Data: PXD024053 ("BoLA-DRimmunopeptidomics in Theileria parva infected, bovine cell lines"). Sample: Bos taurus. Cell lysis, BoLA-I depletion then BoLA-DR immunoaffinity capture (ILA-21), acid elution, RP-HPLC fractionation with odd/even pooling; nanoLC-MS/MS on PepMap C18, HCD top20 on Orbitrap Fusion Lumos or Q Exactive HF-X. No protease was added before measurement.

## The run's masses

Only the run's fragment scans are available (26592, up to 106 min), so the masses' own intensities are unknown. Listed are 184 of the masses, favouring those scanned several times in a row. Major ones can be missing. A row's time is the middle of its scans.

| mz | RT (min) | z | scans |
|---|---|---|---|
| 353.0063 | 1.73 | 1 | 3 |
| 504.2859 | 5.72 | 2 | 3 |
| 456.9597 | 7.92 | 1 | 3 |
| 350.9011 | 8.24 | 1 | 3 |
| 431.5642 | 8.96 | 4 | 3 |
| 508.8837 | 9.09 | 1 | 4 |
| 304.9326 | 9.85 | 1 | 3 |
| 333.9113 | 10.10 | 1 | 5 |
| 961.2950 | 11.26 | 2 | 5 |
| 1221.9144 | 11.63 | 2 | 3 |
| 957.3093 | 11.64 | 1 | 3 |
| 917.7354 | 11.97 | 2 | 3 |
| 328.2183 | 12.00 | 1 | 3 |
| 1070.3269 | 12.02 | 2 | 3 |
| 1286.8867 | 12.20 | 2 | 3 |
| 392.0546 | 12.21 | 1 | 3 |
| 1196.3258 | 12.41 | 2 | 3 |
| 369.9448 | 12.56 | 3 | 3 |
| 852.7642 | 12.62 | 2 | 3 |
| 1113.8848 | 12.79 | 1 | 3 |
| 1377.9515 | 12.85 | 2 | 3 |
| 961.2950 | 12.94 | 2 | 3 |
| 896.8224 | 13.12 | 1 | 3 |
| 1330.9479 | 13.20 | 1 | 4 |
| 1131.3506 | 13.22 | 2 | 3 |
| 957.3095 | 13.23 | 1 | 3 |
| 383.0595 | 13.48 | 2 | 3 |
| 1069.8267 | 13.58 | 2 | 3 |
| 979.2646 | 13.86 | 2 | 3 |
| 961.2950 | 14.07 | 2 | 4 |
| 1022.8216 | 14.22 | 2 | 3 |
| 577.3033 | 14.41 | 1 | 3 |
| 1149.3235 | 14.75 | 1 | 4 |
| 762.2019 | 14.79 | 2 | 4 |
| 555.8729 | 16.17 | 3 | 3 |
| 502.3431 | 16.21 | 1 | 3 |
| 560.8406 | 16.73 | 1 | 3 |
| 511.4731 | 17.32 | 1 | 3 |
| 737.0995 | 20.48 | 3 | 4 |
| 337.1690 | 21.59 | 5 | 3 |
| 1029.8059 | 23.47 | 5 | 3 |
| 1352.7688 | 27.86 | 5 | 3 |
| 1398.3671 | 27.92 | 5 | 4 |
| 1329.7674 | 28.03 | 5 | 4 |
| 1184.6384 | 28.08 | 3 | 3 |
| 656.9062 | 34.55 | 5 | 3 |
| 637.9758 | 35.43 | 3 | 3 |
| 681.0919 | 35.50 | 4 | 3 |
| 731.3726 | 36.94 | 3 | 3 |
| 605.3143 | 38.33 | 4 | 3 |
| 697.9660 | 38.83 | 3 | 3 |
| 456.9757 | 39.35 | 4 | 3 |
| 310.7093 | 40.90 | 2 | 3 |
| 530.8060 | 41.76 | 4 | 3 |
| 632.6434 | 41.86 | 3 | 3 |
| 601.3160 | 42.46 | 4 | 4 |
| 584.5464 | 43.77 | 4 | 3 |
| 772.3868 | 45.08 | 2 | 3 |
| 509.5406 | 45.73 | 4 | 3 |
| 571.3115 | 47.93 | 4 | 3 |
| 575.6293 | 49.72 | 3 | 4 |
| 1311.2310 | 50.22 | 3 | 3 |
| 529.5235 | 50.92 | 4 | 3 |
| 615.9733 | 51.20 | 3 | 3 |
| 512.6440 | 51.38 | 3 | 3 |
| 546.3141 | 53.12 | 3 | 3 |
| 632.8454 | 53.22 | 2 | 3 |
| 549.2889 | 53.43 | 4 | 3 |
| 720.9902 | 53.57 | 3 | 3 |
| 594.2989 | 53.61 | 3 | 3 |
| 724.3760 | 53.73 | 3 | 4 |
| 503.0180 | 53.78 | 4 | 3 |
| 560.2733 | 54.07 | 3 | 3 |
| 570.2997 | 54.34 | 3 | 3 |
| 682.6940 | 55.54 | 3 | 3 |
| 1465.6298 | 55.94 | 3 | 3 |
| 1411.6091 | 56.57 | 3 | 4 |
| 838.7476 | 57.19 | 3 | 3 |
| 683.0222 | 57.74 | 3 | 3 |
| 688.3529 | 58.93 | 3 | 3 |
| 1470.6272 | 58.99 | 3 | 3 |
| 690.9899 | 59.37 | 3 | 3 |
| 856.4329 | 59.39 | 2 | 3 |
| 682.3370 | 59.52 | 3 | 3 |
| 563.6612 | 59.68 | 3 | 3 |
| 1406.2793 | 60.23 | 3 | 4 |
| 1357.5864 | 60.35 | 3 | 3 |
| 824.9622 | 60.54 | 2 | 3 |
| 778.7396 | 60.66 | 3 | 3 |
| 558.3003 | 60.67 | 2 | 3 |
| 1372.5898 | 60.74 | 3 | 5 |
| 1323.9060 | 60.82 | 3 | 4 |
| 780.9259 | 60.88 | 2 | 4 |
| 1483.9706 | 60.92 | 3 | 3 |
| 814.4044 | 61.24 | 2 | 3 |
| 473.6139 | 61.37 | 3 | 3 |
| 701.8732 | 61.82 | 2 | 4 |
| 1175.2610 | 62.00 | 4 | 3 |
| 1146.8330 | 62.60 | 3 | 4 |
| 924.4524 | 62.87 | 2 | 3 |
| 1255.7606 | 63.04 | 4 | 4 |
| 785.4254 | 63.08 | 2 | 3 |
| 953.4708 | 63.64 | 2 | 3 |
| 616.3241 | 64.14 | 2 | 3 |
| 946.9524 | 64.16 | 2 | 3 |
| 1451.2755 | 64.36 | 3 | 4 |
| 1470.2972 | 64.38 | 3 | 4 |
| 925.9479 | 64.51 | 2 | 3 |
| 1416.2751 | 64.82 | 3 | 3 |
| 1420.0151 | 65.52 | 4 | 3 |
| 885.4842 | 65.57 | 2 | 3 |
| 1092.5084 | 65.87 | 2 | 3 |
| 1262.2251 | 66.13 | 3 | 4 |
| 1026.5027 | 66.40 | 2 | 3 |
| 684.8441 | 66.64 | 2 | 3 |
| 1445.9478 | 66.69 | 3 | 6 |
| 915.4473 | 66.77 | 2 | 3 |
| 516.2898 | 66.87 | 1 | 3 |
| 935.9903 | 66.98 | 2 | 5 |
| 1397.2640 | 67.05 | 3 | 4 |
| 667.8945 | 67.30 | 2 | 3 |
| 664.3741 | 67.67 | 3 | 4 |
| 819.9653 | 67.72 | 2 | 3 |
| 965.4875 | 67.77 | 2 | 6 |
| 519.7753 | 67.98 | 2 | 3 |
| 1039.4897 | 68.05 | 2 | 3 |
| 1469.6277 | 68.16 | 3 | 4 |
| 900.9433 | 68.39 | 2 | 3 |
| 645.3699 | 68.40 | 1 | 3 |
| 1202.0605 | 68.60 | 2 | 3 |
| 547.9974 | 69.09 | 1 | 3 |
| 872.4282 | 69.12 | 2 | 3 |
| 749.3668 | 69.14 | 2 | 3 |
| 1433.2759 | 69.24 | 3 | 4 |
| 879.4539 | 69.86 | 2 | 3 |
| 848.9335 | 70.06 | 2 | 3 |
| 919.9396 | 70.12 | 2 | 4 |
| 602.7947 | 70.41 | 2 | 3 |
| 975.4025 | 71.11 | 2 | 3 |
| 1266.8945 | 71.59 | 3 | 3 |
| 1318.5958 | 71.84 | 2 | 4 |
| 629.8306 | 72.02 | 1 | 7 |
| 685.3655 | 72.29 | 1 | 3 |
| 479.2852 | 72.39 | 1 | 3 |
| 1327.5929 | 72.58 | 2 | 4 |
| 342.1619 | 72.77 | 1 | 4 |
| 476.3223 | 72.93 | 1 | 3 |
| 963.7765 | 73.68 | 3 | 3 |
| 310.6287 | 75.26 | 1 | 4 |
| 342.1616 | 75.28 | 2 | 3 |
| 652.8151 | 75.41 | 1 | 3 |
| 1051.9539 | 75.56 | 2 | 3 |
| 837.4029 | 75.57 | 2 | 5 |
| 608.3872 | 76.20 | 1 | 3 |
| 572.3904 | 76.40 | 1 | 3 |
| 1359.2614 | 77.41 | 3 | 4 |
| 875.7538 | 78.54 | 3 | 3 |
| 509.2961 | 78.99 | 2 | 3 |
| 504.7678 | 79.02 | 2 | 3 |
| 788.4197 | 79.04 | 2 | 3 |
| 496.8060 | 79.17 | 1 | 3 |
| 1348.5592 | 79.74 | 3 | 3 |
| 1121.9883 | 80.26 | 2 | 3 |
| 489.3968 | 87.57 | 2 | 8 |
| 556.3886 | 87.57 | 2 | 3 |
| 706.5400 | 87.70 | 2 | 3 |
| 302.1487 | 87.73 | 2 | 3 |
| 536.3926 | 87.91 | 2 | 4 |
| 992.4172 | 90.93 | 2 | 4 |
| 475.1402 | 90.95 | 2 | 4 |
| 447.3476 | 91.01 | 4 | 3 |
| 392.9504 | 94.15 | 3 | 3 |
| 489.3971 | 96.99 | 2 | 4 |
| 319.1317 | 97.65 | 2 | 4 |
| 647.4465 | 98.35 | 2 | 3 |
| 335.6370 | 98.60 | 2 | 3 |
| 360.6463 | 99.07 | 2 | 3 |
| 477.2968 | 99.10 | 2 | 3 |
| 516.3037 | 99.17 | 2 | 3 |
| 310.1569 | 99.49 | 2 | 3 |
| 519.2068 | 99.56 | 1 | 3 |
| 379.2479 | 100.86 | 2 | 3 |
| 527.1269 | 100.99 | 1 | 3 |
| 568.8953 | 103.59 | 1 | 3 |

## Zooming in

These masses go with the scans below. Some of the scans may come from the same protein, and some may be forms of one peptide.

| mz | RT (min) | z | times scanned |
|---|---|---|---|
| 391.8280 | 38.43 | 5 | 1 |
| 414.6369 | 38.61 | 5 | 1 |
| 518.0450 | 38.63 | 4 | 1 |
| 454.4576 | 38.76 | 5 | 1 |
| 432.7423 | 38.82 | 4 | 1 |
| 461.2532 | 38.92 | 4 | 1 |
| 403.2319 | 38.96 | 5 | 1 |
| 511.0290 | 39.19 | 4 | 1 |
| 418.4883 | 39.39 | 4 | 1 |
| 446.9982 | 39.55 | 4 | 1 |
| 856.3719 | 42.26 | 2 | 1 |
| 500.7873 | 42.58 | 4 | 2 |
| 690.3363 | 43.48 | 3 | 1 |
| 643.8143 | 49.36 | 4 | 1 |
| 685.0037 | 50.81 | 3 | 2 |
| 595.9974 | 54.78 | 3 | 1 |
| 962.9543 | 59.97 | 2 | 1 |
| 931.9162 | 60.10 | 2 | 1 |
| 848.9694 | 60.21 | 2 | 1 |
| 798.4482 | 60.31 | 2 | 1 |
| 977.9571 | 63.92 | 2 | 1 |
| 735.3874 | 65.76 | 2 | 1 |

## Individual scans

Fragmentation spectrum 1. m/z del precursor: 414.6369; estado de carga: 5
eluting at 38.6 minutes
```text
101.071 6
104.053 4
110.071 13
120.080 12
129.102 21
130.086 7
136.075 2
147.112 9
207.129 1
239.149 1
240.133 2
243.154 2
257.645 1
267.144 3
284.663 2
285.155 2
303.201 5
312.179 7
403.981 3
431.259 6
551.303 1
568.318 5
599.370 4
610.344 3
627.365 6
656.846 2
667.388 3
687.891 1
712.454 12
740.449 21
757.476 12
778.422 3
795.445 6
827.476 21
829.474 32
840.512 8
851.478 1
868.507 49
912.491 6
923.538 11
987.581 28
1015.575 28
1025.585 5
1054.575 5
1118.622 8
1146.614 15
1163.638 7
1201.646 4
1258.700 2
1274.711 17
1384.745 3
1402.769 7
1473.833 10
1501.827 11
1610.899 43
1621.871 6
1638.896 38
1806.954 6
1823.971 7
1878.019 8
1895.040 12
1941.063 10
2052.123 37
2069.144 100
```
First choice: NRRSLIQFMKQVHQGVK
ID confidence: 99%
Source protein: Carboxypeptidase D (CPD, E1BLR9)
Peaks accounted for: [(101.07, "immonium Q"), (104.05, "immonium M"), (110.07, "immonium H"), (120.08, "immonium F"), (129.10, "y1-H2O+"), (130.09, "y1-NH3+"), (147.11, "y1+"), (243.15, "a2+"), (257.65, "b4++"), (284.66, "y5++"), (285.16, "int QGV"), (303.20, "y3+"), (431.26, "y4+"), (568.32, "y5+"), (599.37, "a5+"), (610.34, "b5-NH3+"), (627.37, "b5+"), (656.85, "y11-NH3++"), (667.39, "y6+"), (712.45, "a6+"), (740.45, "b6+"), (778.42, "y7-NH3+"), (795.45, "y7+"), (840.51, "a7+"), (851.48, "b7-NH3+"), (868.51, "b7+"), (912.49, "b15++"), (923.54, "y8+"), (987.58, "a8+"), (1015.58, "b8+"), (1054.58, "y9+"), (1118.62, "a9+"), (1146.61, "b9+"), (1201.65, "y10+"), (1274.71, "b10+"), (1384.75, "b11-H2O+"), (1402.77, "b11+"), (1473.83, "a12+"), (1501.83, "b12+"), (1610.90, "a13+"), (1621.87, "b13-NH3+"), (1638.90, "b13+"), (1806.95, "b15-NH3+"), (1823.97, "b15+"), (2069.14, "parent+")]

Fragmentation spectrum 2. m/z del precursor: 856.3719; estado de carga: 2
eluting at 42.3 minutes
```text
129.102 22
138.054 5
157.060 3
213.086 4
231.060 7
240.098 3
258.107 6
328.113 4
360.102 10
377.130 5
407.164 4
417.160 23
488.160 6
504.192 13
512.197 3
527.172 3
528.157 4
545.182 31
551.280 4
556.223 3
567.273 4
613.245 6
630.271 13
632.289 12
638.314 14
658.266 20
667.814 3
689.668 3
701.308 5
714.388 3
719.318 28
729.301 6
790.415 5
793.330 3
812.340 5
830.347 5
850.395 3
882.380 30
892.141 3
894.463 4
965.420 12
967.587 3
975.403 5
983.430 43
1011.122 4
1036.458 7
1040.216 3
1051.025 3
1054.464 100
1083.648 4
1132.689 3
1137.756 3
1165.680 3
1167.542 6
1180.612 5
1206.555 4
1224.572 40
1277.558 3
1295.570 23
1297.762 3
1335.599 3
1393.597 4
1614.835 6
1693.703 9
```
First choice: DDEQGIATYSKSPDDA
ID confidence: 99%
Source protein: Carboxypeptidase D (CPD, E1BLR9)
Peaks accounted for: [(213.09, "int PD"), (231.06, "b2+"), (240.10, "int EQ-H2O"), (258.11, "int EQ"), (328.11, "int PDD"), (360.10, "b3+"), (417.16, "y4+"), (488.16, "b4+"), (504.19, "y5+"), (527.17, "b5-H2O+"), (528.16, "b5-NH3+"), (545.18, "b5+"), (630.27, "a6+"), (632.29, "y6+"), (658.27, "b6+"), (667.81, "y13-H2O++"), (701.31, "y7-H2O+"), (719.32, "y7+"), (729.30, "b7+"), (812.34, "b8-H2O+"), (830.35, "b8+"), (882.38, "y8+"), (965.42, "y9-H2O+"), (975.40, "b9-H2O+"), (983.43, "y9+"), (1036.46, "y10-H2O+"), (1054.46, "y10+"), (1167.54, "y11+"), (1206.56, "y12-H2O+"), (1224.57, "y12+"), (1277.56, "b12-H2O+"), (1295.57, "b12+"), (1335.60, "y13-NH3+")]

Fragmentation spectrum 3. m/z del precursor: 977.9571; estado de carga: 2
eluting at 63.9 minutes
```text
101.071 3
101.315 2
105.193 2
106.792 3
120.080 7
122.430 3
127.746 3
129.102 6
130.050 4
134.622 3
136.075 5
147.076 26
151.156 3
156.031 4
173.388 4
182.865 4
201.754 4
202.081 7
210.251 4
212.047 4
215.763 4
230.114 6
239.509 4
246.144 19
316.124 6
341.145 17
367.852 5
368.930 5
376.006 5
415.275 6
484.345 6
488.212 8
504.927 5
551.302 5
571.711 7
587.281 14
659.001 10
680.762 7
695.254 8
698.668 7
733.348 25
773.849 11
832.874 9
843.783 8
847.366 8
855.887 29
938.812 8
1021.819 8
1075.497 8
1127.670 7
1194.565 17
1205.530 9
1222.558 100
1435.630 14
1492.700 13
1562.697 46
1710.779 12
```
First choice: SNNFDLNRNFPDQFVQ
ID confidence: 99%
Source protein: Carboxypeptidase D (CPD, E1BLR9)
Peaks accounted for: [(101.07, "immonium Q"), (120.08, "immonium F"), (130.05, "y1-NH3+"), (147.08, "y1+"), (202.08, "b2+"), (246.14, "y2+"), (316.12, "b3+"), (341.15, "int PDQ"), (488.21, "int FPDQ"), (587.28, "int PDQFV"), (733.35, "y6+"), (1075.50, "b9+"), (1194.57, "a10+"), (1205.53, "b10-NH3+"), (1222.56, "b10+"), (1492.70, "y12+"), (1562.70, "b13+")]

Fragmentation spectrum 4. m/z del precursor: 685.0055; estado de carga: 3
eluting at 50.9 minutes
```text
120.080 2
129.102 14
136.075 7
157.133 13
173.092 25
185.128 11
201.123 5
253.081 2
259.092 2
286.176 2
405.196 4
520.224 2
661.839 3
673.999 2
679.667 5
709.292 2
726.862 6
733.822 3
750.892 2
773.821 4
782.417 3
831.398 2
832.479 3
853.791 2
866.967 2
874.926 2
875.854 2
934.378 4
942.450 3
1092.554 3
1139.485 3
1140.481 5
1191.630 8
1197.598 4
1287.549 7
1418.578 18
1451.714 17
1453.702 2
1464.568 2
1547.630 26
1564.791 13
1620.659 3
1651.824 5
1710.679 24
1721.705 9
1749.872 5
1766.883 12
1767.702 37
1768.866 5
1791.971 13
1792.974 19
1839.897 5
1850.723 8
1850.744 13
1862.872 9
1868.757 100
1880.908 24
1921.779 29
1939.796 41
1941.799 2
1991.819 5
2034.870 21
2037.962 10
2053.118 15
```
First choice: KSVESRELYVMEISDNPG
ID confidence: 90%
Source protein: Carboxypeptidase D (CPD, E1BLR9)
Peaks accounted for: [(136.08, "immonium Y"), (173.09, "y2+"), (661.84, "b11++"), (874.93, "b15-H2O++"), (1092.55, "b9+"), (1191.63, "b10+"), (1451.71, "b12+"), (1564.79, "b13+"), (1651.82, "b14+"), (1766.88, "b15+"), (1862.87, "b16-H2O+"), (1880.91, "b16+")]

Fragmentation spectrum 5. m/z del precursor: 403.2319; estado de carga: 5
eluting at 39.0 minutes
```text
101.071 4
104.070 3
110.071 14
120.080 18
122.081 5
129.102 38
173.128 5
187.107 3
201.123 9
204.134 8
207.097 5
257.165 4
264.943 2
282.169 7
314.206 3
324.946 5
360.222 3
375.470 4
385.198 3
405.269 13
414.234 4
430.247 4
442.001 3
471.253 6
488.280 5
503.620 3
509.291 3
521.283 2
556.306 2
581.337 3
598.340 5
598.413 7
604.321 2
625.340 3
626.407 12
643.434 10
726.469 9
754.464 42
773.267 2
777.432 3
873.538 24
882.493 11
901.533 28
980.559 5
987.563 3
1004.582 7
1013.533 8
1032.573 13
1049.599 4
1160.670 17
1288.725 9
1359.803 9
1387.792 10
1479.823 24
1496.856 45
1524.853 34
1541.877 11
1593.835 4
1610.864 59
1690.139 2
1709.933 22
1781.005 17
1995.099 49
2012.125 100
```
First choice: RRSLIQFMKQVHQGVKG
ID confidence: 99%
Source protein: Carboxypeptidase D (CPD, E1BLR9)
Peaks accounted for: [(101.07, "immonium Q"), (110.07, "immonium H"), (120.08, "immonium F"), (187.11, "y2-NH3+"), (204.13, "y2+"), (257.17, "b4++"), (314.21, "int SLI"), (360.22, "y4+"), (430.25, "b10+++"), (471.25, "y5-NH3+"), (488.28, "y5+"), (556.31, "y10++"), (598.41, "a5+"), (625.34, "y6+"), (626.41, "b5+"), (726.47, "a6+"), (754.46, "b6+"), (873.54, "a7+"), (901.53, "b7+"), (980.56, "y9+"), (1004.58, "a8+"), (1032.57, "b8+"), (1160.67, "b9+"), (1288.73, "b10+"), (1359.80, "a11+"), (1387.79, "b11+"), (1496.86, "a12+"), (1524.85, "b12+"), (1709.93, "b14+"), (2012.13, "parent+")]

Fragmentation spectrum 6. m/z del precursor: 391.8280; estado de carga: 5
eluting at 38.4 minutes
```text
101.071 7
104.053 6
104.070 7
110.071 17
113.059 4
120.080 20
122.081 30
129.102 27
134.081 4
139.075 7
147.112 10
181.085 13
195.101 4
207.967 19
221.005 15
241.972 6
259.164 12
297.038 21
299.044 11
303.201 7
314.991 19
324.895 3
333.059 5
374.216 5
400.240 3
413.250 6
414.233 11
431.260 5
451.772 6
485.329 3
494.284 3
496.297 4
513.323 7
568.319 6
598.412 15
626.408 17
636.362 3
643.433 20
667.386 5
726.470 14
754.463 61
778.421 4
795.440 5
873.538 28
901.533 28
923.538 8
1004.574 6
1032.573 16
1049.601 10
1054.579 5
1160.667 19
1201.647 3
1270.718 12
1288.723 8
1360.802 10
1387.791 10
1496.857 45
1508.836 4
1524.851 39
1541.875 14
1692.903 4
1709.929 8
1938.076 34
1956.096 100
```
Relative to scan 5, the neutral mass is about 57.02 Da lighter. The peaks in common include that scan's b6+, b7+, b8+, b9+, b10+, b11+, b12+ and b14+. Shifted by that mass: that scan's y2+ to 147.11 (y1+ here), y4+ to 303.20 (y3+ here), y5+ to 431.26 (y4+ here), y6+ to 568.32 (y5+ here), y9+ to 923.54 (y8+ here).
First choice: RRSLIQFMKQVHQGVK
ID confidence: 99%
Source protein: Carboxypeptidase D (CPD, E1BLR9)
Peaks accounted for: [(101.07, "immonium Q"), (104.05, "immonium M"), (110.07, "immonium H"), (120.08, "immonium F"), (129.10, "y1-H2O+"), (147.11, "y1+"), (303.20, "y3+"), (400.24, "b3+"), (413.25, "y4-H2O+"), (414.23, "y4-NH3+"), (431.26, "y4+"), (485.33, "a4+"), (496.30, "b4-NH3+"), (513.32, "b4+"), (568.32, "y5+"), (598.41, "a5+"), (626.41, "b5+"), (667.39, "y6+"), (726.47, "a6+"), (754.46, "b6+"), (778.42, "y7-NH3+"), (795.44, "y7+"), (873.54, "a7+"), (901.53, "b7+"), (923.54, "y8+"), (1004.57, "a8+"), (1032.57, "b8+"), (1054.58, "y9+"), (1160.67, "b9+"), (1201.65, "y10+"), (1270.72, "b10-H2O+"), (1288.72, "b10+"), (1387.79, "b11+"), (1496.86, "a12+"), (1524.85, "b12+"), (1692.90, "b14-NH3+"), (1709.93, "b14+")]

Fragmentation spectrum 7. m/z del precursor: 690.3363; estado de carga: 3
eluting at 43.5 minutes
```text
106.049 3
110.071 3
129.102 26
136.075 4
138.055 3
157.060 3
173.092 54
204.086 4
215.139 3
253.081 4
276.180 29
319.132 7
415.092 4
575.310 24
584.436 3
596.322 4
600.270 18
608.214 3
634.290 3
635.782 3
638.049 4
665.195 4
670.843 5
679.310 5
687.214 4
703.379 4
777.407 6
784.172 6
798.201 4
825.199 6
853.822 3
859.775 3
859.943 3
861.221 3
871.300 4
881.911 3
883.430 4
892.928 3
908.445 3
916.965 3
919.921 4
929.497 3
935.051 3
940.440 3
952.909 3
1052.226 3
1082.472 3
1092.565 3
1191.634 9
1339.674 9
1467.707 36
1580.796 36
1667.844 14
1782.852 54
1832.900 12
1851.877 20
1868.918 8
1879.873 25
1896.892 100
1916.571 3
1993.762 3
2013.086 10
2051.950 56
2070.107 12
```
Relative to scan 4, this peptide measures about 15.99 Da heavier. Recurring here: that scan's b9+, b10+ and y2+. Shifted by that mass: that scan's b12+ to 1467.71, b13+ to 1580.80, b15+ to 1782.85, b16+ to 1896.89.
First choice: KSVESRELYVM[Oxidation]EISDNPG
ID confidence: 90%
Source protein: Carboxypeptidase D (CPD, E1BLR9)
Peaks accounted for: [(136.08, "immonium Y"), (173.09, "y2+"), (596.32, "b10++"), (929.50, "b8+"), (940.44, "b16-NH3++"), (1092.57, "b9+"), (1191.63, "b10+"), (1467.71, "b12+"), (1580.80, "b13+"), (1782.85, "b15+"), (1832.90, "b16-CH4SO+"), (1879.87, "b16-NH3+"), (1896.89, "b16+")]

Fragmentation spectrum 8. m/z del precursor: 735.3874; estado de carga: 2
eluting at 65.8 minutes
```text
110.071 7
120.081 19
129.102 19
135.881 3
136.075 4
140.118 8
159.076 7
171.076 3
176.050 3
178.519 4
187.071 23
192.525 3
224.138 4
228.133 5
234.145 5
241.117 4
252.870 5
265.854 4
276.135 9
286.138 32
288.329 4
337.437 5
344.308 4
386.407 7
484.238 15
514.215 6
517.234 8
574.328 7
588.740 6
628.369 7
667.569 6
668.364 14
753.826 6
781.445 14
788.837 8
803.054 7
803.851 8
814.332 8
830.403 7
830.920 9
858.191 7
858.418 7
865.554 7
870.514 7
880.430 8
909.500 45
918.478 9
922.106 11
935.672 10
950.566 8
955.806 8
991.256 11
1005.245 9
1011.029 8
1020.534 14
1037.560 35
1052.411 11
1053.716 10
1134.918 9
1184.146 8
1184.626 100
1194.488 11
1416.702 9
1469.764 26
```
First choice: DAVFQQIALSYSK
ID confidence: 99%
Source protein: Carboxypeptidase D (CPD, E1BLR9)
Peaks accounted for: [(120.08, "immonium F"), (129.10, "y1-H2O+"), (136.08, "immonium Y"), (159.08, "a2+"), (187.07, "b2+"), (234.15, "y2+"), (276.14, "int FQ"), (286.14, "b3+"), (484.24, "y4+"), (668.36, "y6+"), (781.45, "y7+"), (909.50, "y8+"), (1020.53, "y9-NH3+"), (1037.56, "y9+"), (1184.63, "y10+"), (1469.76, "parent+")]

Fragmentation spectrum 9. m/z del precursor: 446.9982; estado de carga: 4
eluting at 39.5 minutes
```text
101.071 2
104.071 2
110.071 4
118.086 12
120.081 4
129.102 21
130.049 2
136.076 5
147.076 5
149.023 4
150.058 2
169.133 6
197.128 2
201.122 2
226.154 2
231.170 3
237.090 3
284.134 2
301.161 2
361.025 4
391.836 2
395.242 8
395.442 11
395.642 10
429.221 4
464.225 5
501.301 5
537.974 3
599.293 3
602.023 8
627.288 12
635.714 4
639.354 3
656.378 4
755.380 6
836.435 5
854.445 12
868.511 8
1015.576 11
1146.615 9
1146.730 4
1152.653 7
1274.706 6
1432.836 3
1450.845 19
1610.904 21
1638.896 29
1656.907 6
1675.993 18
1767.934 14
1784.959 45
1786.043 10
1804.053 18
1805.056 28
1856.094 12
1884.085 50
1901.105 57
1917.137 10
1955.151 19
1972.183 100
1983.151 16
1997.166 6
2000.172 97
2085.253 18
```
Against scan 1, the neutral mass is about 284.18 Da lighter. The peaks in common include that scan's b7+, b8+, b9+, b10+ and b13+. Shifted by that mass: scan 1's y4+ to 147.08 (y1+ here), y5+ to 284.13 (y2+ here), y8+ to 639.35 (y5+ here).
First choice: NRRSLIQFMKQVHQ
ID confidence: 80%
Source protein: Carboxypeptidase D (CPD, E1BLR9), if the peptide is right
Peaks accounted for: [(101.07, "immonium Q"), (110.07, "immonium H"), (120.08, "immonium F"), (130.05, "y1-NH3+"), (147.08, "y1+"), (284.13, "y2+"), (639.35, "y5+"), (868.51, "b7+"), (1015.58, "b8+"), (1146.62, "b9+"), (1274.71, "b10+"), (1610.90, "a13+"), (1638.90, "b13+"), (1784.96, "parent+")]
Probable second peptide in the scan: RSGYYKVLGKGKLPKQPVIV (5+, m/z 446.88): y1+ 118.09, y2+ 231.17, b3+ 301.16, b4+ 464.23, b5+ 627.29, b6+ 755.38, b7+ 854.45, b10+ 1152.65, b13+ 1450.85, b15+ 1675.99, b16+ 1804.05, b17+ 1901.11, b18+ 2000.17

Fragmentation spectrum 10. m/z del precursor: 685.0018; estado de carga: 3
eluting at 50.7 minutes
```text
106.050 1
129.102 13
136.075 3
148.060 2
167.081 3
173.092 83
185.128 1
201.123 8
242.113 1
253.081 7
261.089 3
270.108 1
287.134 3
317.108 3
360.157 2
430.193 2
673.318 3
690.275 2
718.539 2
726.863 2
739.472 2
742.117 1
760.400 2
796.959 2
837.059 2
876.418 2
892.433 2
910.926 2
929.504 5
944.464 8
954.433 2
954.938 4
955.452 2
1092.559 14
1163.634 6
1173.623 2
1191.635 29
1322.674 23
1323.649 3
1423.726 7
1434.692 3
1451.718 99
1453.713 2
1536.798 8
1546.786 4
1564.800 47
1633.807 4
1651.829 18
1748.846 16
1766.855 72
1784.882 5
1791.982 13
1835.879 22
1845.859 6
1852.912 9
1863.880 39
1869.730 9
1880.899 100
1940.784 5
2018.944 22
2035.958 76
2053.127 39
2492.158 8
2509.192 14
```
The same precursor as scan 4 and at about the same time. Recurring here: scan 4's b9+, b10+, b12+, b13+, b14+, b15+, b16+ and y2+.
First choice: KSVESRELYVMEISDNPG
ID confidence: 99%
Source protein: Carboxypeptidase D (CPD, E1BLR9)
Peaks accounted for: [(136.08, "immonium Y"), (173.09, "y2+"), (201.12, "int IS"), (261.09, "int ME"), (270.11, "y3-NH3+"), (287.13, "y3+"), (317.11, "int SDN"), (360.16, "int VME"), (430.19, "int ISDN"), (910.93, "y16-NH3++"), (929.50, "b8+"), (954.43, "y17-NH3++"), (954.94, "y17-NH3++ 13C"), (1092.56, "b9+"), (1163.63, "a10+"), (1173.62, "b10-H2O+"), (1191.64, "b10+"), (1322.67, "b11+"), (1423.73, "a12+"), (1434.69, "b12-NH3+"), (1451.72, "b12+"), (1536.80, "a13+"), (1546.79, "b13-H2O+"), (1564.80, "b13+"), (1633.81, "b14-H2O+"), (1651.83, "b14+"), (1748.85, "b15-H2O+"), (1766.86, "b15+"), (1852.91, "a16+"), (1863.88, "b16-NH3+"), (1880.90, "b16+")]

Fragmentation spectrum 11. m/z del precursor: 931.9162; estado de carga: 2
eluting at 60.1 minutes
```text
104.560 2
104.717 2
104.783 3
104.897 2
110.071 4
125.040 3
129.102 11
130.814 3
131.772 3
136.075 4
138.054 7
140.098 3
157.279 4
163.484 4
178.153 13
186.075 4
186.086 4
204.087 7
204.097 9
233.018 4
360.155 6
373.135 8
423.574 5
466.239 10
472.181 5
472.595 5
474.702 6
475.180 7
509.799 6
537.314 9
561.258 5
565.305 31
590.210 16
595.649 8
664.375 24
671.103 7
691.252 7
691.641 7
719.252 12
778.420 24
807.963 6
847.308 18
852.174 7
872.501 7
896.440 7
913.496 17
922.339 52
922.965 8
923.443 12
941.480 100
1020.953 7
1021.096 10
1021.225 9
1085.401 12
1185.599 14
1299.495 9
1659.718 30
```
First choice: HGGTLVVNYPFDDDEQG
ID confidence: 90%
Source protein: Carboxypeptidase D (CPD, E1BLR9)
Peaks accounted for: [(110.07, "immonium H"), (136.08, "immonium Y"), (186.09, "y2-H2O+"), (204.10, "y2+"), (360.16, "int PFD"), (373.14, "int DEQ"), (466.24, "b5+"), (475.18, "int PFDD"), (537.31, "a6+"), (565.31, "b6+"), (590.21, "int PFDDD"), (664.38, "b7+"), (719.25, "int PFDDDE"), (778.42, "b8+"), (922.34, "y8+"), (941.48, "b9+"), (1085.40, "y9+"), (1185.60, "b11+"), (1659.72, "b15+")]

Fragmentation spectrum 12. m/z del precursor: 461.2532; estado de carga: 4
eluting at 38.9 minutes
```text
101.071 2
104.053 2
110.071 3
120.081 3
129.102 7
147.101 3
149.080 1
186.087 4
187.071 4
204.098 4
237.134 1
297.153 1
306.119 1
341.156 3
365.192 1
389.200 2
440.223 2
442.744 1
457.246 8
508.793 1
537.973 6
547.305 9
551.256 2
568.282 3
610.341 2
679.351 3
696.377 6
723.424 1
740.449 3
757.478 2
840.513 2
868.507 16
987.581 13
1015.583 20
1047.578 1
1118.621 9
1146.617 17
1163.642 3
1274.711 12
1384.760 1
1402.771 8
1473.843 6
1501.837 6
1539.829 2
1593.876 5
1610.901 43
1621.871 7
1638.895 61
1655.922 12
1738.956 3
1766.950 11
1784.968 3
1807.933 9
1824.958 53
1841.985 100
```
Compared with scan 1, the neutral mass is about 227.16 Da lighter. Recurring here: that scan's b6+, b7+, b8+, b9+, b10+, b11+, b12+ and b13+. Shifted by that mass: that scan's y4+ to 204.10 (y2+ here), y5+ to 341.16 (y3+ here), y6+ to 440.22 (y4+ here), y7+ to 568.28 (y5+ here), y8+ to 696.38 (y6+ here).
First choice: NRRSLIQFMKQVHQG
ID confidence: 99%
Source protein: Carboxypeptidase D (CPD, E1BLR9)
Peaks accounted for: [(101.07, "immonium Q"), (104.05, "immonium M"), (110.07, "immonium H"), (120.08, "immonium F"), (186.09, "y2-H2O+"), (187.07, "y2-NH3+"), (204.10, "y2+"), (341.16, "y3+"), (365.19, "int QVH"), (440.22, "y4+"), (551.26, "y5-NH3+"), (568.28, "y5+"), (610.34, "b5-NH3+"), (679.35, "y6-NH3+"), (696.38, "y6+"), (723.42, "b6-NH3+"), (740.45, "b6+"), (840.51, "a7+"), (868.51, "b7+"), (987.58, "a8+"), (1015.58, "b8+"), (1118.62, "a9+"), (1146.62, "b9+"), (1274.71, "b10+"), (1384.76, "b11-H2O+"), (1402.77, "b11+"), (1473.84, "a12+"), (1501.84, "b12+"), (1610.90, "a13+"), (1621.87, "b13-NH3+"), (1638.90, "b13+"), (1738.96, "a14+"), (1766.95, "b14+"), (1841.99, "parent+")]

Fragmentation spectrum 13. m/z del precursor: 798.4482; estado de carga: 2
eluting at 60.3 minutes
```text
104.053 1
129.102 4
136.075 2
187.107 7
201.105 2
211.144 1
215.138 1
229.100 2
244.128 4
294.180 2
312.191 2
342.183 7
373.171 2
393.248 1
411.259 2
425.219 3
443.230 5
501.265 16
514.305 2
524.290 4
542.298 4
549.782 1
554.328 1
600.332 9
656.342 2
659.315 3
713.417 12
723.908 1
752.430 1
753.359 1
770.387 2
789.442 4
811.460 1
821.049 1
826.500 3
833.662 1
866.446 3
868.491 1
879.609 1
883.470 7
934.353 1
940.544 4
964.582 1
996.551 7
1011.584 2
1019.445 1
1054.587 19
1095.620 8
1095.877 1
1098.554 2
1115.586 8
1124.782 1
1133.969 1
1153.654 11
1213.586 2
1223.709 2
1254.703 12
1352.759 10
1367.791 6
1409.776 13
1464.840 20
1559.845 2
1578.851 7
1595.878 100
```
First choice: MPLTVNNIIVKEGPA
ID confidence: 99%
Source protein: Carboxypeptidase D (CPD, E1BLR9)
Peaks accounted for: [(104.05, "immonium M"), (187.11, "y2+"), (201.11, "a2+"), (211.14, "int PL"), (215.14, "int LT"), (229.10, "b2+"), (244.13, "y3+"), (294.18, "int PLT-H2O"), (312.19, "int PLT"), (342.18, "b3+"), (373.17, "y4+"), (411.26, "int PLTV"), (425.22, "b4-H2O+"), (443.23, "b4+"), (501.27, "y5+"), (514.31, "a5+"), (524.29, "b5-H2O+"), (542.30, "b5+"), (600.33, "y6+"), (656.34, "b6+"), (713.42, "y7+"), (753.36, "b7-NH3+"), (770.39, "b7+"), (789.44, "parent-H2O++"), (826.50, "y8+"), (866.45, "b8-NH3+"), (883.47, "b8+"), (940.54, "y9+"), (996.55, "b9+"), (1054.59, "y10+"), (1095.62, "b10+"), (1153.65, "y11+"), (1223.71, "b11+"), (1254.70, "y12+"), (1352.76, "b12+"), (1367.79, "y13+"), (1409.78, "b13+"), (1464.84, "y14+"), (1595.88, "parent+")]

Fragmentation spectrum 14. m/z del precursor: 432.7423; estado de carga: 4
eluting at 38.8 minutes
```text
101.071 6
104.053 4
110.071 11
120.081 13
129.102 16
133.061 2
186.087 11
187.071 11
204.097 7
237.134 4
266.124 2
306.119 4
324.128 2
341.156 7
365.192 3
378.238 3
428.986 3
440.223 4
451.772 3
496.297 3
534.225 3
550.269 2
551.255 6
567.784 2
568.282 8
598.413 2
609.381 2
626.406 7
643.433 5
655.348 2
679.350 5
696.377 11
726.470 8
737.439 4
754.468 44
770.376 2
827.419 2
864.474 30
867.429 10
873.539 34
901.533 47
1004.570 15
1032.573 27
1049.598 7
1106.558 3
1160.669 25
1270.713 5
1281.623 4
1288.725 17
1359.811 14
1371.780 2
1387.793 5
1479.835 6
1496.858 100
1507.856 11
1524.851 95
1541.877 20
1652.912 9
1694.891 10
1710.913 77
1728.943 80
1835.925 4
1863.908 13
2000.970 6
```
Compared with scan 12, the neutral mass is about 114.04 Da lighter. Shared peaks include scan 12's y2+, y3+, y4+, y5+ and y6+. Shifted by that mass: that scan's b6+ to 626.41 (b5+ here), b7+ to 754.47 (b6+ here), b8+ to 901.53 (b7+ here), b9+ to 1032.57 (b8+ here), b10+ to 1160.67 (b9+ here).
First choice: RRSLIQFMKQVHQG
ID confidence: 99%
Source protein: Carboxypeptidase D (CPD, E1BLR9)
Peaks accounted for: [(101.07, "immonium Q"), (104.05, "immonium M"), (110.07, "immonium H"), (120.08, "immonium F"), (186.09, "y2-H2O+"), (187.07, "y2-NH3+"), (204.10, "y2+"), (237.13, "int VH"), (266.12, "int HQ"), (324.13, "y3-NH3+"), (341.16, "y3+"), (365.19, "int QVH"), (440.22, "y4+"), (496.30, "b4-NH3+"), (551.26, "y5-NH3+"), (568.28, "y5+"), (598.41, "a5+"), (609.38, "b5-NH3+"), (626.41, "b5+"), (679.35, "y6-NH3+"), (696.38, "y6+"), (726.47, "a6+"), (737.44, "b6-NH3+"), (754.47, "b6+"), (827.42, "y7+"), (864.47, "parent++"), (873.54, "a7+"), (901.53, "b7+"), (1032.57, "b8+"), (1160.67, "b9+"), (1270.71, "b10-H2O+"), (1288.73, "b10+"), (1387.79, "b11+"), (1496.86, "a12+"), (1524.85, "b12+"), (1652.91, "b13+")]

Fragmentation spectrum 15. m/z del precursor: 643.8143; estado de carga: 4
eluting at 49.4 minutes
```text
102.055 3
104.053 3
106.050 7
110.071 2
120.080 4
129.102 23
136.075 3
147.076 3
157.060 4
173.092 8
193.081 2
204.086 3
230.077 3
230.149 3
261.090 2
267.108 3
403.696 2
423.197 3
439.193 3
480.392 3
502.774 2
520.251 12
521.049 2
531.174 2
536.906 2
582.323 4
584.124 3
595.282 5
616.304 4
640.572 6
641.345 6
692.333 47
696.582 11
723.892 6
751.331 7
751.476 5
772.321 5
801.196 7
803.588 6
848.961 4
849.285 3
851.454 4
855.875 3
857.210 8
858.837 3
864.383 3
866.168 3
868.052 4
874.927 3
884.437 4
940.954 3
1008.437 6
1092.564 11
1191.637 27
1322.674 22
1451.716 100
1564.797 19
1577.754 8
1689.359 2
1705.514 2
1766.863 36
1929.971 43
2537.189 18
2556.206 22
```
Relative to scan 4, the neutral mass is about 519.23 Da heavier. The peaks in common include that scan's b9+, b10+, b12+, b13+, b15+ and y2+.
First choice: KSVESRELYVMEISDNPGVHEPG
ID confidence: 90%
Source protein: Carboxypeptidase D (CPD, E1BLR9)
Peaks accounted for: [(102.06, "immonium E"), (104.05, "immonium M"), (110.07, "immonium H"), (136.08, "immonium Y"), (173.09, "y2+"), (230.08, "int DN"), (261.09, "int ME"), (267.11, "int HE"), (403.70, "y8++"), (423.20, "int GVHE"), (439.19, "y4+"), (520.25, "y5-H2O+"), (595.28, "y6+"), (692.33, "y7+"), (874.93, "b15-H2O++"), (940.95, "b16++"), (1008.44, "y10+"), (1092.56, "b9+"), (1191.64, "b10+"), (1322.67, "b11+"), (1451.72, "b12+"), (1564.80, "b13+"), (1766.86, "b15+")]

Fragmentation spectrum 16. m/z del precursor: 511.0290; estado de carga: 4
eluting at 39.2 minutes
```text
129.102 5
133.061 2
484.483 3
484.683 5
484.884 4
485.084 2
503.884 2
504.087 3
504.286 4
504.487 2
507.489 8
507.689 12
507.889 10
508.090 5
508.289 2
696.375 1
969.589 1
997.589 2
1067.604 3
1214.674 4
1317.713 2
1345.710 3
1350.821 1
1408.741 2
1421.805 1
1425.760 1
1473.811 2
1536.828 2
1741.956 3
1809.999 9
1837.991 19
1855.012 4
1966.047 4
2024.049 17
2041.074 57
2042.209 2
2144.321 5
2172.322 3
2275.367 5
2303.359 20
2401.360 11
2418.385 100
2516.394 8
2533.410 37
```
Against scan 12, this peptide measures about 199.10 Da heavier. Recurring here: scan 12's y6+. Moved by the same mass: scan 12's b7+ to 1067.60 (b9+ here), b8+ to 1214.67 (b10+ here), b9+ to 1345.71 (b11+ here), b10+ to 1473.81 (b12+ here), b13+ to 1837.99 (b15+ here).
First choice: AQNRRSLIQFMKQVHQG
ID confidence: 90%
Source protein: Carboxypeptidase D (CPD, E1BLR9)
Peaks accounted for: [(696.38, "y6+"), (1067.60, "b9+"), (1214.67, "b10+"), (1317.71, "a11+"), (1345.71, "b11+"), (1473.81, "b12+"), (1810.00, "a15+"), (1837.99, "b15+"), (1966.05, "b16+"), (2041.07, "parent+")]

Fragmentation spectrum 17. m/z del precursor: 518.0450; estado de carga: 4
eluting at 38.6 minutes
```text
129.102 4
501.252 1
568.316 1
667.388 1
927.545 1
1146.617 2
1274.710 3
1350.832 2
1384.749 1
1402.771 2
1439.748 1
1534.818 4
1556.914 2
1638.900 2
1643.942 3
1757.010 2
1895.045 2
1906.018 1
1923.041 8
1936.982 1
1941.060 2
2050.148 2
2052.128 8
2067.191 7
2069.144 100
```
The same neutral mass as scan 1, at another charge and at about the same time. Recurring here: that scan's b9+, b10+, b11+, b13+, y5+ and y6+.
First choice: NRRSLIQFMKQVHQGVK
ID confidence: 90%
Source protein: Carboxypeptidase D (CPD, E1BLR9)
Peaks accounted for: [(129.10, "y1-H2O+"), (568.32, "y5+"), (667.39, "y6+"), (1146.62, "b9+"), (1274.71, "b10+"), (1384.75, "b11-H2O+"), (1402.77, "b11+"), (1638.90, "b13+"), (1895.05, "a16+"), (1906.02, "b16-NH3+"), (1923.04, "b16+"), (2069.14, "parent+")]

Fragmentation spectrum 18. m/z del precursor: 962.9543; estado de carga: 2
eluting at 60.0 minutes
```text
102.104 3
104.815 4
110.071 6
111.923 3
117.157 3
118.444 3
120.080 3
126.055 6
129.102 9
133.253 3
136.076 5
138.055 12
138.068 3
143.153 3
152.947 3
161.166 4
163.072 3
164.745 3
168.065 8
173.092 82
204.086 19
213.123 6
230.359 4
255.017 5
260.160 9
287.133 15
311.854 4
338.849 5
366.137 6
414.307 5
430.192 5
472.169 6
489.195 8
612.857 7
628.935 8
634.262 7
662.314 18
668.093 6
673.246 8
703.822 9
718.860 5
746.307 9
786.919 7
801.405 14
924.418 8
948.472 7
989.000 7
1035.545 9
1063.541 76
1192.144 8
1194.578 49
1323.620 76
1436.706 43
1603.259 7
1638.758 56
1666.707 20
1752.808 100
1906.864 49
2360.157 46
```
Relative to scan 10, this peptide measures about 128.09 Da lighter. Recurring here: scan 10's y2+ and y3+. Shifted by that mass: scan 10's b8+ to 801.41 (b7+ here), b10+ to 1063.54 (b9+ here), b11+ to 1194.58 (b10+ here), b12+ to 1323.62 (b11+ here), b13+ to 1436.71 (b12+ here).
First choice: SVESRELYVMEISDNPG
ID confidence: 90%
Source protein: Carboxypeptidase D (CPD, E1BLR9)
Peaks accounted for: [(136.08, "immonium Y"), (173.09, "y2+"), (287.13, "y3+"), (430.19, "int ISDN"), (472.17, "y5-NH3+"), (489.20, "y5+"), (662.31, "b11++"), (718.86, "b12++"), (801.41, "b7+"), (1035.55, "a9+"), (1063.54, "b9+"), (1194.58, "b10+"), (1323.62, "b11+"), (1436.71, "b12+"), (1638.76, "b14+"), (1752.81, "b15+")]

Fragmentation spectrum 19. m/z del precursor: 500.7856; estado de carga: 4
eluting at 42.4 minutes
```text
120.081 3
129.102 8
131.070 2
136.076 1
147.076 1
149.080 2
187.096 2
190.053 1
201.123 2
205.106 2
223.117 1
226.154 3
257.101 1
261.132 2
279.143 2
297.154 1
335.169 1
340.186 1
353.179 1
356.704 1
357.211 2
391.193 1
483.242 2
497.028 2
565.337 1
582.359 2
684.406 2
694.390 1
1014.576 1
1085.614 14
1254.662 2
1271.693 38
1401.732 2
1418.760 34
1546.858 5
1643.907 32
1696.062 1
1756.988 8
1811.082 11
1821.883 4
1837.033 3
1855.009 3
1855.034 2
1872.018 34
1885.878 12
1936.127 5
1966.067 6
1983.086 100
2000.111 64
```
First choice: KDLPKFWAQNRRSLIQ
ID confidence: 99%
Source protein: Carboxypeptidase D (CPD, E1BLR9)
Peaks accounted for: [(120.08, "immonium F"), (147.08, "y1+"), (201.12, "int SL"), (226.15, "int PK"), (340.19, "b3-NH3+"), (356.70, "b6-NH3++"), (357.21, "b3+"), (565.34, "b5-NH3+"), (582.36, "b5+"), (1014.58, "y8+"), (1085.61, "y9+"), (1254.66, "y10-NH3+"), (1271.69, "y10+"), (1401.73, "y11-NH3+"), (1418.76, "y11+"), (1546.86, "y12+"), (1643.91, "y13+"), (1756.99, "y14+"), (1872.02, "y15+"), (2000.11, "parent+")]

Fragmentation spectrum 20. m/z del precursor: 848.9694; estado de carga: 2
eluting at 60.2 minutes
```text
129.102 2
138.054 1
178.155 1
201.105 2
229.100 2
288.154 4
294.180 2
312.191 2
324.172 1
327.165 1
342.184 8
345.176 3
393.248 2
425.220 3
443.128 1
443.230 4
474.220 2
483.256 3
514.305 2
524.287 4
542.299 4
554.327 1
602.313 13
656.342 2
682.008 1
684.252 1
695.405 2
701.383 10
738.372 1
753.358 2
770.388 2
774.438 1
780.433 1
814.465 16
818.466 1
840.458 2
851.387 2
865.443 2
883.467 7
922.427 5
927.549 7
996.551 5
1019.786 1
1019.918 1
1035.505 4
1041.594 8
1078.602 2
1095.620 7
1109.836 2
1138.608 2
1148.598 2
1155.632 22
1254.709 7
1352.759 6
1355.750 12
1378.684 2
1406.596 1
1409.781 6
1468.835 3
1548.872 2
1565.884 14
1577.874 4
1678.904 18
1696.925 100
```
Against scan 13, this peptide measures about 101.04 Da heavier. The peaks in common include scan 13's b5+, b6+, b7+, b8+, b9+, b10+, b12+ and b13+. Shifted by that mass: scan 13's y2+ to 288.15 (y3+ here), y3+ to 345.18 (y4+ here), y4+ to 474.22 (y5+ here), y5+ to 602.31 (y6+ here), y6+ to 701.38 (y7+ here).
First choice: MPLTVNNIIVKEGPAT
ID confidence: 99%
Source protein: Carboxypeptidase D (CPD, E1BLR9)
Peaks accounted for: [(201.11, "a2+"), (229.10, "b2+"), (288.15, "y3+"), (294.18, "int PLT-H2O"), (312.19, "int PLT"), (324.17, "b3-H2O+"), (327.17, "y4-H2O+"), (342.18, "b3+"), (345.18, "y4+"), (425.22, "b4-H2O+"), (443.23, "b4+"), (474.22, "y5+"), (514.31, "a5+"), (524.29, "b5-H2O+"), (542.30, "b5+"), (602.31, "y6+"), (656.34, "b6+"), (701.38, "y7+"), (753.36, "b7-NH3+"), (770.39, "b7+"), (774.44, "y15-H2O++"), (780.43, "b15-H2O++"), (814.47, "y8+"), (840.46, "parent-NH3++"), (883.47, "b8+"), (927.55, "y9+"), (996.55, "b9+"), (1041.59, "y10+"), (1078.60, "b10-NH3+"), (1095.62, "b10+"), (1138.61, "y11-NH3+"), (1155.63, "y11+"), (1254.71, "y12+"), (1352.76, "b12+"), (1355.75, "y13+"), (1409.78, "b13+"), (1468.84, "y14+"), (1548.87, "y15-NH3+"), (1565.88, "y15+"), (1577.87, "b15+"), (1696.93, "parent+")]

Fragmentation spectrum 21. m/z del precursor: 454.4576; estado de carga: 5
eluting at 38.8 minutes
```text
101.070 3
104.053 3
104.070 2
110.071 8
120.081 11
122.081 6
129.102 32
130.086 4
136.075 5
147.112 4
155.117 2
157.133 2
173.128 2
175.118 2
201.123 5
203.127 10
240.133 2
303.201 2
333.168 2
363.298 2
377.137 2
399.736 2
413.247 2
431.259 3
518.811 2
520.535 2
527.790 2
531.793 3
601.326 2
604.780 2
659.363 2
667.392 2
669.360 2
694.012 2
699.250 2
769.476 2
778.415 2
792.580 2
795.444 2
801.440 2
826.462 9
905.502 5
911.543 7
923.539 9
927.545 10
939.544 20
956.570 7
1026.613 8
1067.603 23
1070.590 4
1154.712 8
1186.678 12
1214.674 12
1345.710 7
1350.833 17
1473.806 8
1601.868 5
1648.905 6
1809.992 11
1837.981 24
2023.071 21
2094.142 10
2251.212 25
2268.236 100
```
Relative to scan 17, this peptide measures about 199.10 Da heavier. Recurring here: that scan's y6+. Moved by the same mass: scan 17's b9+ to 1345.71 (b11+ here), b10+ to 1473.81 (b12+ here), b11+ to 1601.87 (b13+ here), b13+ to 1837.98 (b15+ here).
First choice: AQNRRSLIQFMKQVHQGVK
ID confidence: 99%
Source protein: Carboxypeptidase D (CPD, E1BLR9)
Peaks accounted for: [(101.07, "immonium Q"), (104.05, "immonium M"), (110.07, "immonium H"), (120.08, "immonium F"), (129.10, "y1-H2O+"), (130.09, "y1-NH3+"), (147.11, "y1+"), (303.20, "y3+"), (413.25, "y4-H2O+"), (431.26, "y4+"), (527.79, "y9++"), (601.33, "y10++"), (667.39, "y6+"), (778.42, "y7-NH3+"), (795.44, "y7+"), (801.44, "b13++"), (826.46, "b7+"), (923.54, "y8+"), (939.54, "b8+"), (1067.60, "b9+"), (1186.68, "a10+"), (1214.67, "b10+"), (1345.71, "b11+"), (1473.81, "b12+"), (1601.87, "b13+"), (1809.99, "a15+"), (1837.98, "b15+"), (2023.07, "b17+"), (2268.24, "parent+")]

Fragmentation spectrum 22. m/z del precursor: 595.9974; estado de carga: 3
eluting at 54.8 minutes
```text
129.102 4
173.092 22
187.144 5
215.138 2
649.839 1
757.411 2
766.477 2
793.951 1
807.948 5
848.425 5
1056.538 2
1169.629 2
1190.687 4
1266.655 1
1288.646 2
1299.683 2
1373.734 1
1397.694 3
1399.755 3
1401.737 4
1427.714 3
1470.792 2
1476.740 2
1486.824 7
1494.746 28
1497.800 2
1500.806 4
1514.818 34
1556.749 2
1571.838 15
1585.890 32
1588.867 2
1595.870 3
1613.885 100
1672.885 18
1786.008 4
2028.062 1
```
First choice: ITTGRFGDFHRLLVPG
ID confidence: 99%
Source protein: Carboxypeptidase D (CPD, E1BLR9)
Peaks accounted for: [(173.09, "y2+"), (187.14, "a2+"), (215.14, "b2+"), (848.43, "b8+"), (1288.65, "b11+"), (1373.73, "a12+"), (1401.74, "b12+"), (1470.79, "y13+"), (1486.82, "a13+"), (1497.80, "b13-NH3+"), (1514.82, "b13+"), (1571.84, "y14+"), (1585.89, "a14+"), (1595.87, "b14-H2O+"), (1613.89, "b14+"), (1672.89, "y15+")]

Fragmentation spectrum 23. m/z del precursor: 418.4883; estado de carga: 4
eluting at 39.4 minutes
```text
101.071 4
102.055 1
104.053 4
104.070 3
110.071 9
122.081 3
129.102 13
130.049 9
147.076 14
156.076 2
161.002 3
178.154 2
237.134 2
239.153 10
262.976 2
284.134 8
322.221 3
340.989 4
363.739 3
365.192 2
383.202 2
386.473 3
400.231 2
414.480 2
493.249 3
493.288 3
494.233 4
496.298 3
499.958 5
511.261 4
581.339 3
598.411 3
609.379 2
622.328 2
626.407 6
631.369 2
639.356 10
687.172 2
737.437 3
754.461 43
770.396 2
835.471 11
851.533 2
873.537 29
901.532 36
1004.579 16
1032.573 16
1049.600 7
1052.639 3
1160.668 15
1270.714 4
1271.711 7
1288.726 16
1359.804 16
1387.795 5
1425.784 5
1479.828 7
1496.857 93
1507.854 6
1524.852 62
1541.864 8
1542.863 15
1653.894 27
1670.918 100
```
Compared with scan 14, the neutral mass is about 57.02 Da lighter. The peaks in common include that scan's b5+, b6+, b7+, b8+, b9+, b10+, b11+ and b12+. Moved by the same mass: scan 14's y2+ to 147.08 (y1+ here), y3+ to 284.13 (y2+ here), y4+ to 383.20 (y3+ here), y5+ to 511.26 (y4+ here), y6+ to 639.36 (y5+ here).
First choice: RRSLIQFMKQVHQ
ID confidence: 99%
Source protein: Carboxypeptidase D (CPD, E1BLR9)
Peaks accounted for: [(101.07, "immonium Q"), (104.05, "immonium M"), (110.07, "immonium H"), (130.05, "y1-NH3+"), (147.08, "y1+"), (237.13, "int VH"), (284.13, "y2+"), (365.19, "y3-H2O+"), (383.20, "y3+"), (493.25, "y4-H2O+"), (493.29, "int KQVH"), (494.23, "y4-NH3+"), (496.30, "b4-NH3+"), (511.26, "y4+"), (598.41, "a5+"), (609.38, "b5-NH3+"), (622.33, "y5-NH3+"), (626.41, "b5+"), (639.36, "y5+"), (737.44, "b6-NH3+"), (754.46, "b6+"), (770.40, "y6+"), (873.54, "a7+"), (901.53, "b7+"), (1004.58, "a8+"), (1032.57, "b8+"), (1160.67, "b9+"), (1270.71, "b10-H2O+"), (1288.73, "b10+"), (1359.80, "a11+"), (1387.80, "b11+"), (1496.86, "a12+"), (1524.85, "b12+"), (1670.92, "parent+")]

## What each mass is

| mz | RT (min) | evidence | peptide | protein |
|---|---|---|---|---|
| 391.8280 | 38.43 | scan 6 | RRSLIQFMKQVHQGVK | CPD |
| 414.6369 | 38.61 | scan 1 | NRRSLIQFMKQVHQGVK | CPD |
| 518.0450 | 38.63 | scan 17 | NRRSLIQFMKQVHQGVK | CPD |
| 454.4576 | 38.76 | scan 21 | AQNRRSLIQFMKQVHQGVK | CPD |
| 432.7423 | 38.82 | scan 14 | RRSLIQFMKQVHQG | CPD |
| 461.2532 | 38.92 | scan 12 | NRRSLIQFMKQVHQG | CPD |
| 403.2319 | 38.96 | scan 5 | RRSLIQFMKQVHQGVKG | CPD |
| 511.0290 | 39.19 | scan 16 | AQNRRSLIQFMKQVHQG | CPD |
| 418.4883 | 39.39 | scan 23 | RRSLIQFMKQVHQ | CPD |
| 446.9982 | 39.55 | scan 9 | NRRSLIQFMKQVHQ (uncertain) | CPD, if the peptide is right |
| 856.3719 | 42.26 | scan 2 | DDEQGIATYSKSPDDA | CPD |
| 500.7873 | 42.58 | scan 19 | KDLPKFWAQNRRSLIQ | CPD |
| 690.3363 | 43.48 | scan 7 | KSVESRELYVM[Oxidation]EISDNPG | CPD |
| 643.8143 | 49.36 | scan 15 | KSVESRELYVMEISDNPGVHEPG | CPD |
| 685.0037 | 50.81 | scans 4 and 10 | KSVESRELYVMEISDNPG | CPD |
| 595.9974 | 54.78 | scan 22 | ITTGRFGDFHRLLVPG | CPD |
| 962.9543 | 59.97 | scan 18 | SVESRELYVMEISDNPG | CPD |
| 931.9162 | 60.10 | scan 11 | HGGTLVVNYPFDDDEQG | CPD |
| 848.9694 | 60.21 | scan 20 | MPLTVNNIIVKEGPAT | CPD |
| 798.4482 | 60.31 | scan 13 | MPLTVNNIIVKEGPA | CPD |
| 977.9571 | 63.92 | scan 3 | SNNFDLNRNFPDQFVQ | CPD |
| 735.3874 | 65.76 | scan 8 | DAVFQQIALSYSK | CPD |

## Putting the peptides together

- Scans 1, 2, 3, 4, 5, 6, 7, 8, 10, 11, 12, 13, 14, 15, 16, 17, 18, 19, 20, 21, 22 and 23: 19 peptides of Carboxypeptidase D (CPD, E1BLR9). These scans cover residues 410-425, 437-452, 530-552, 627-642, 670-708 and 771-797 of its 1377 residues. Scan 9 may belong here too.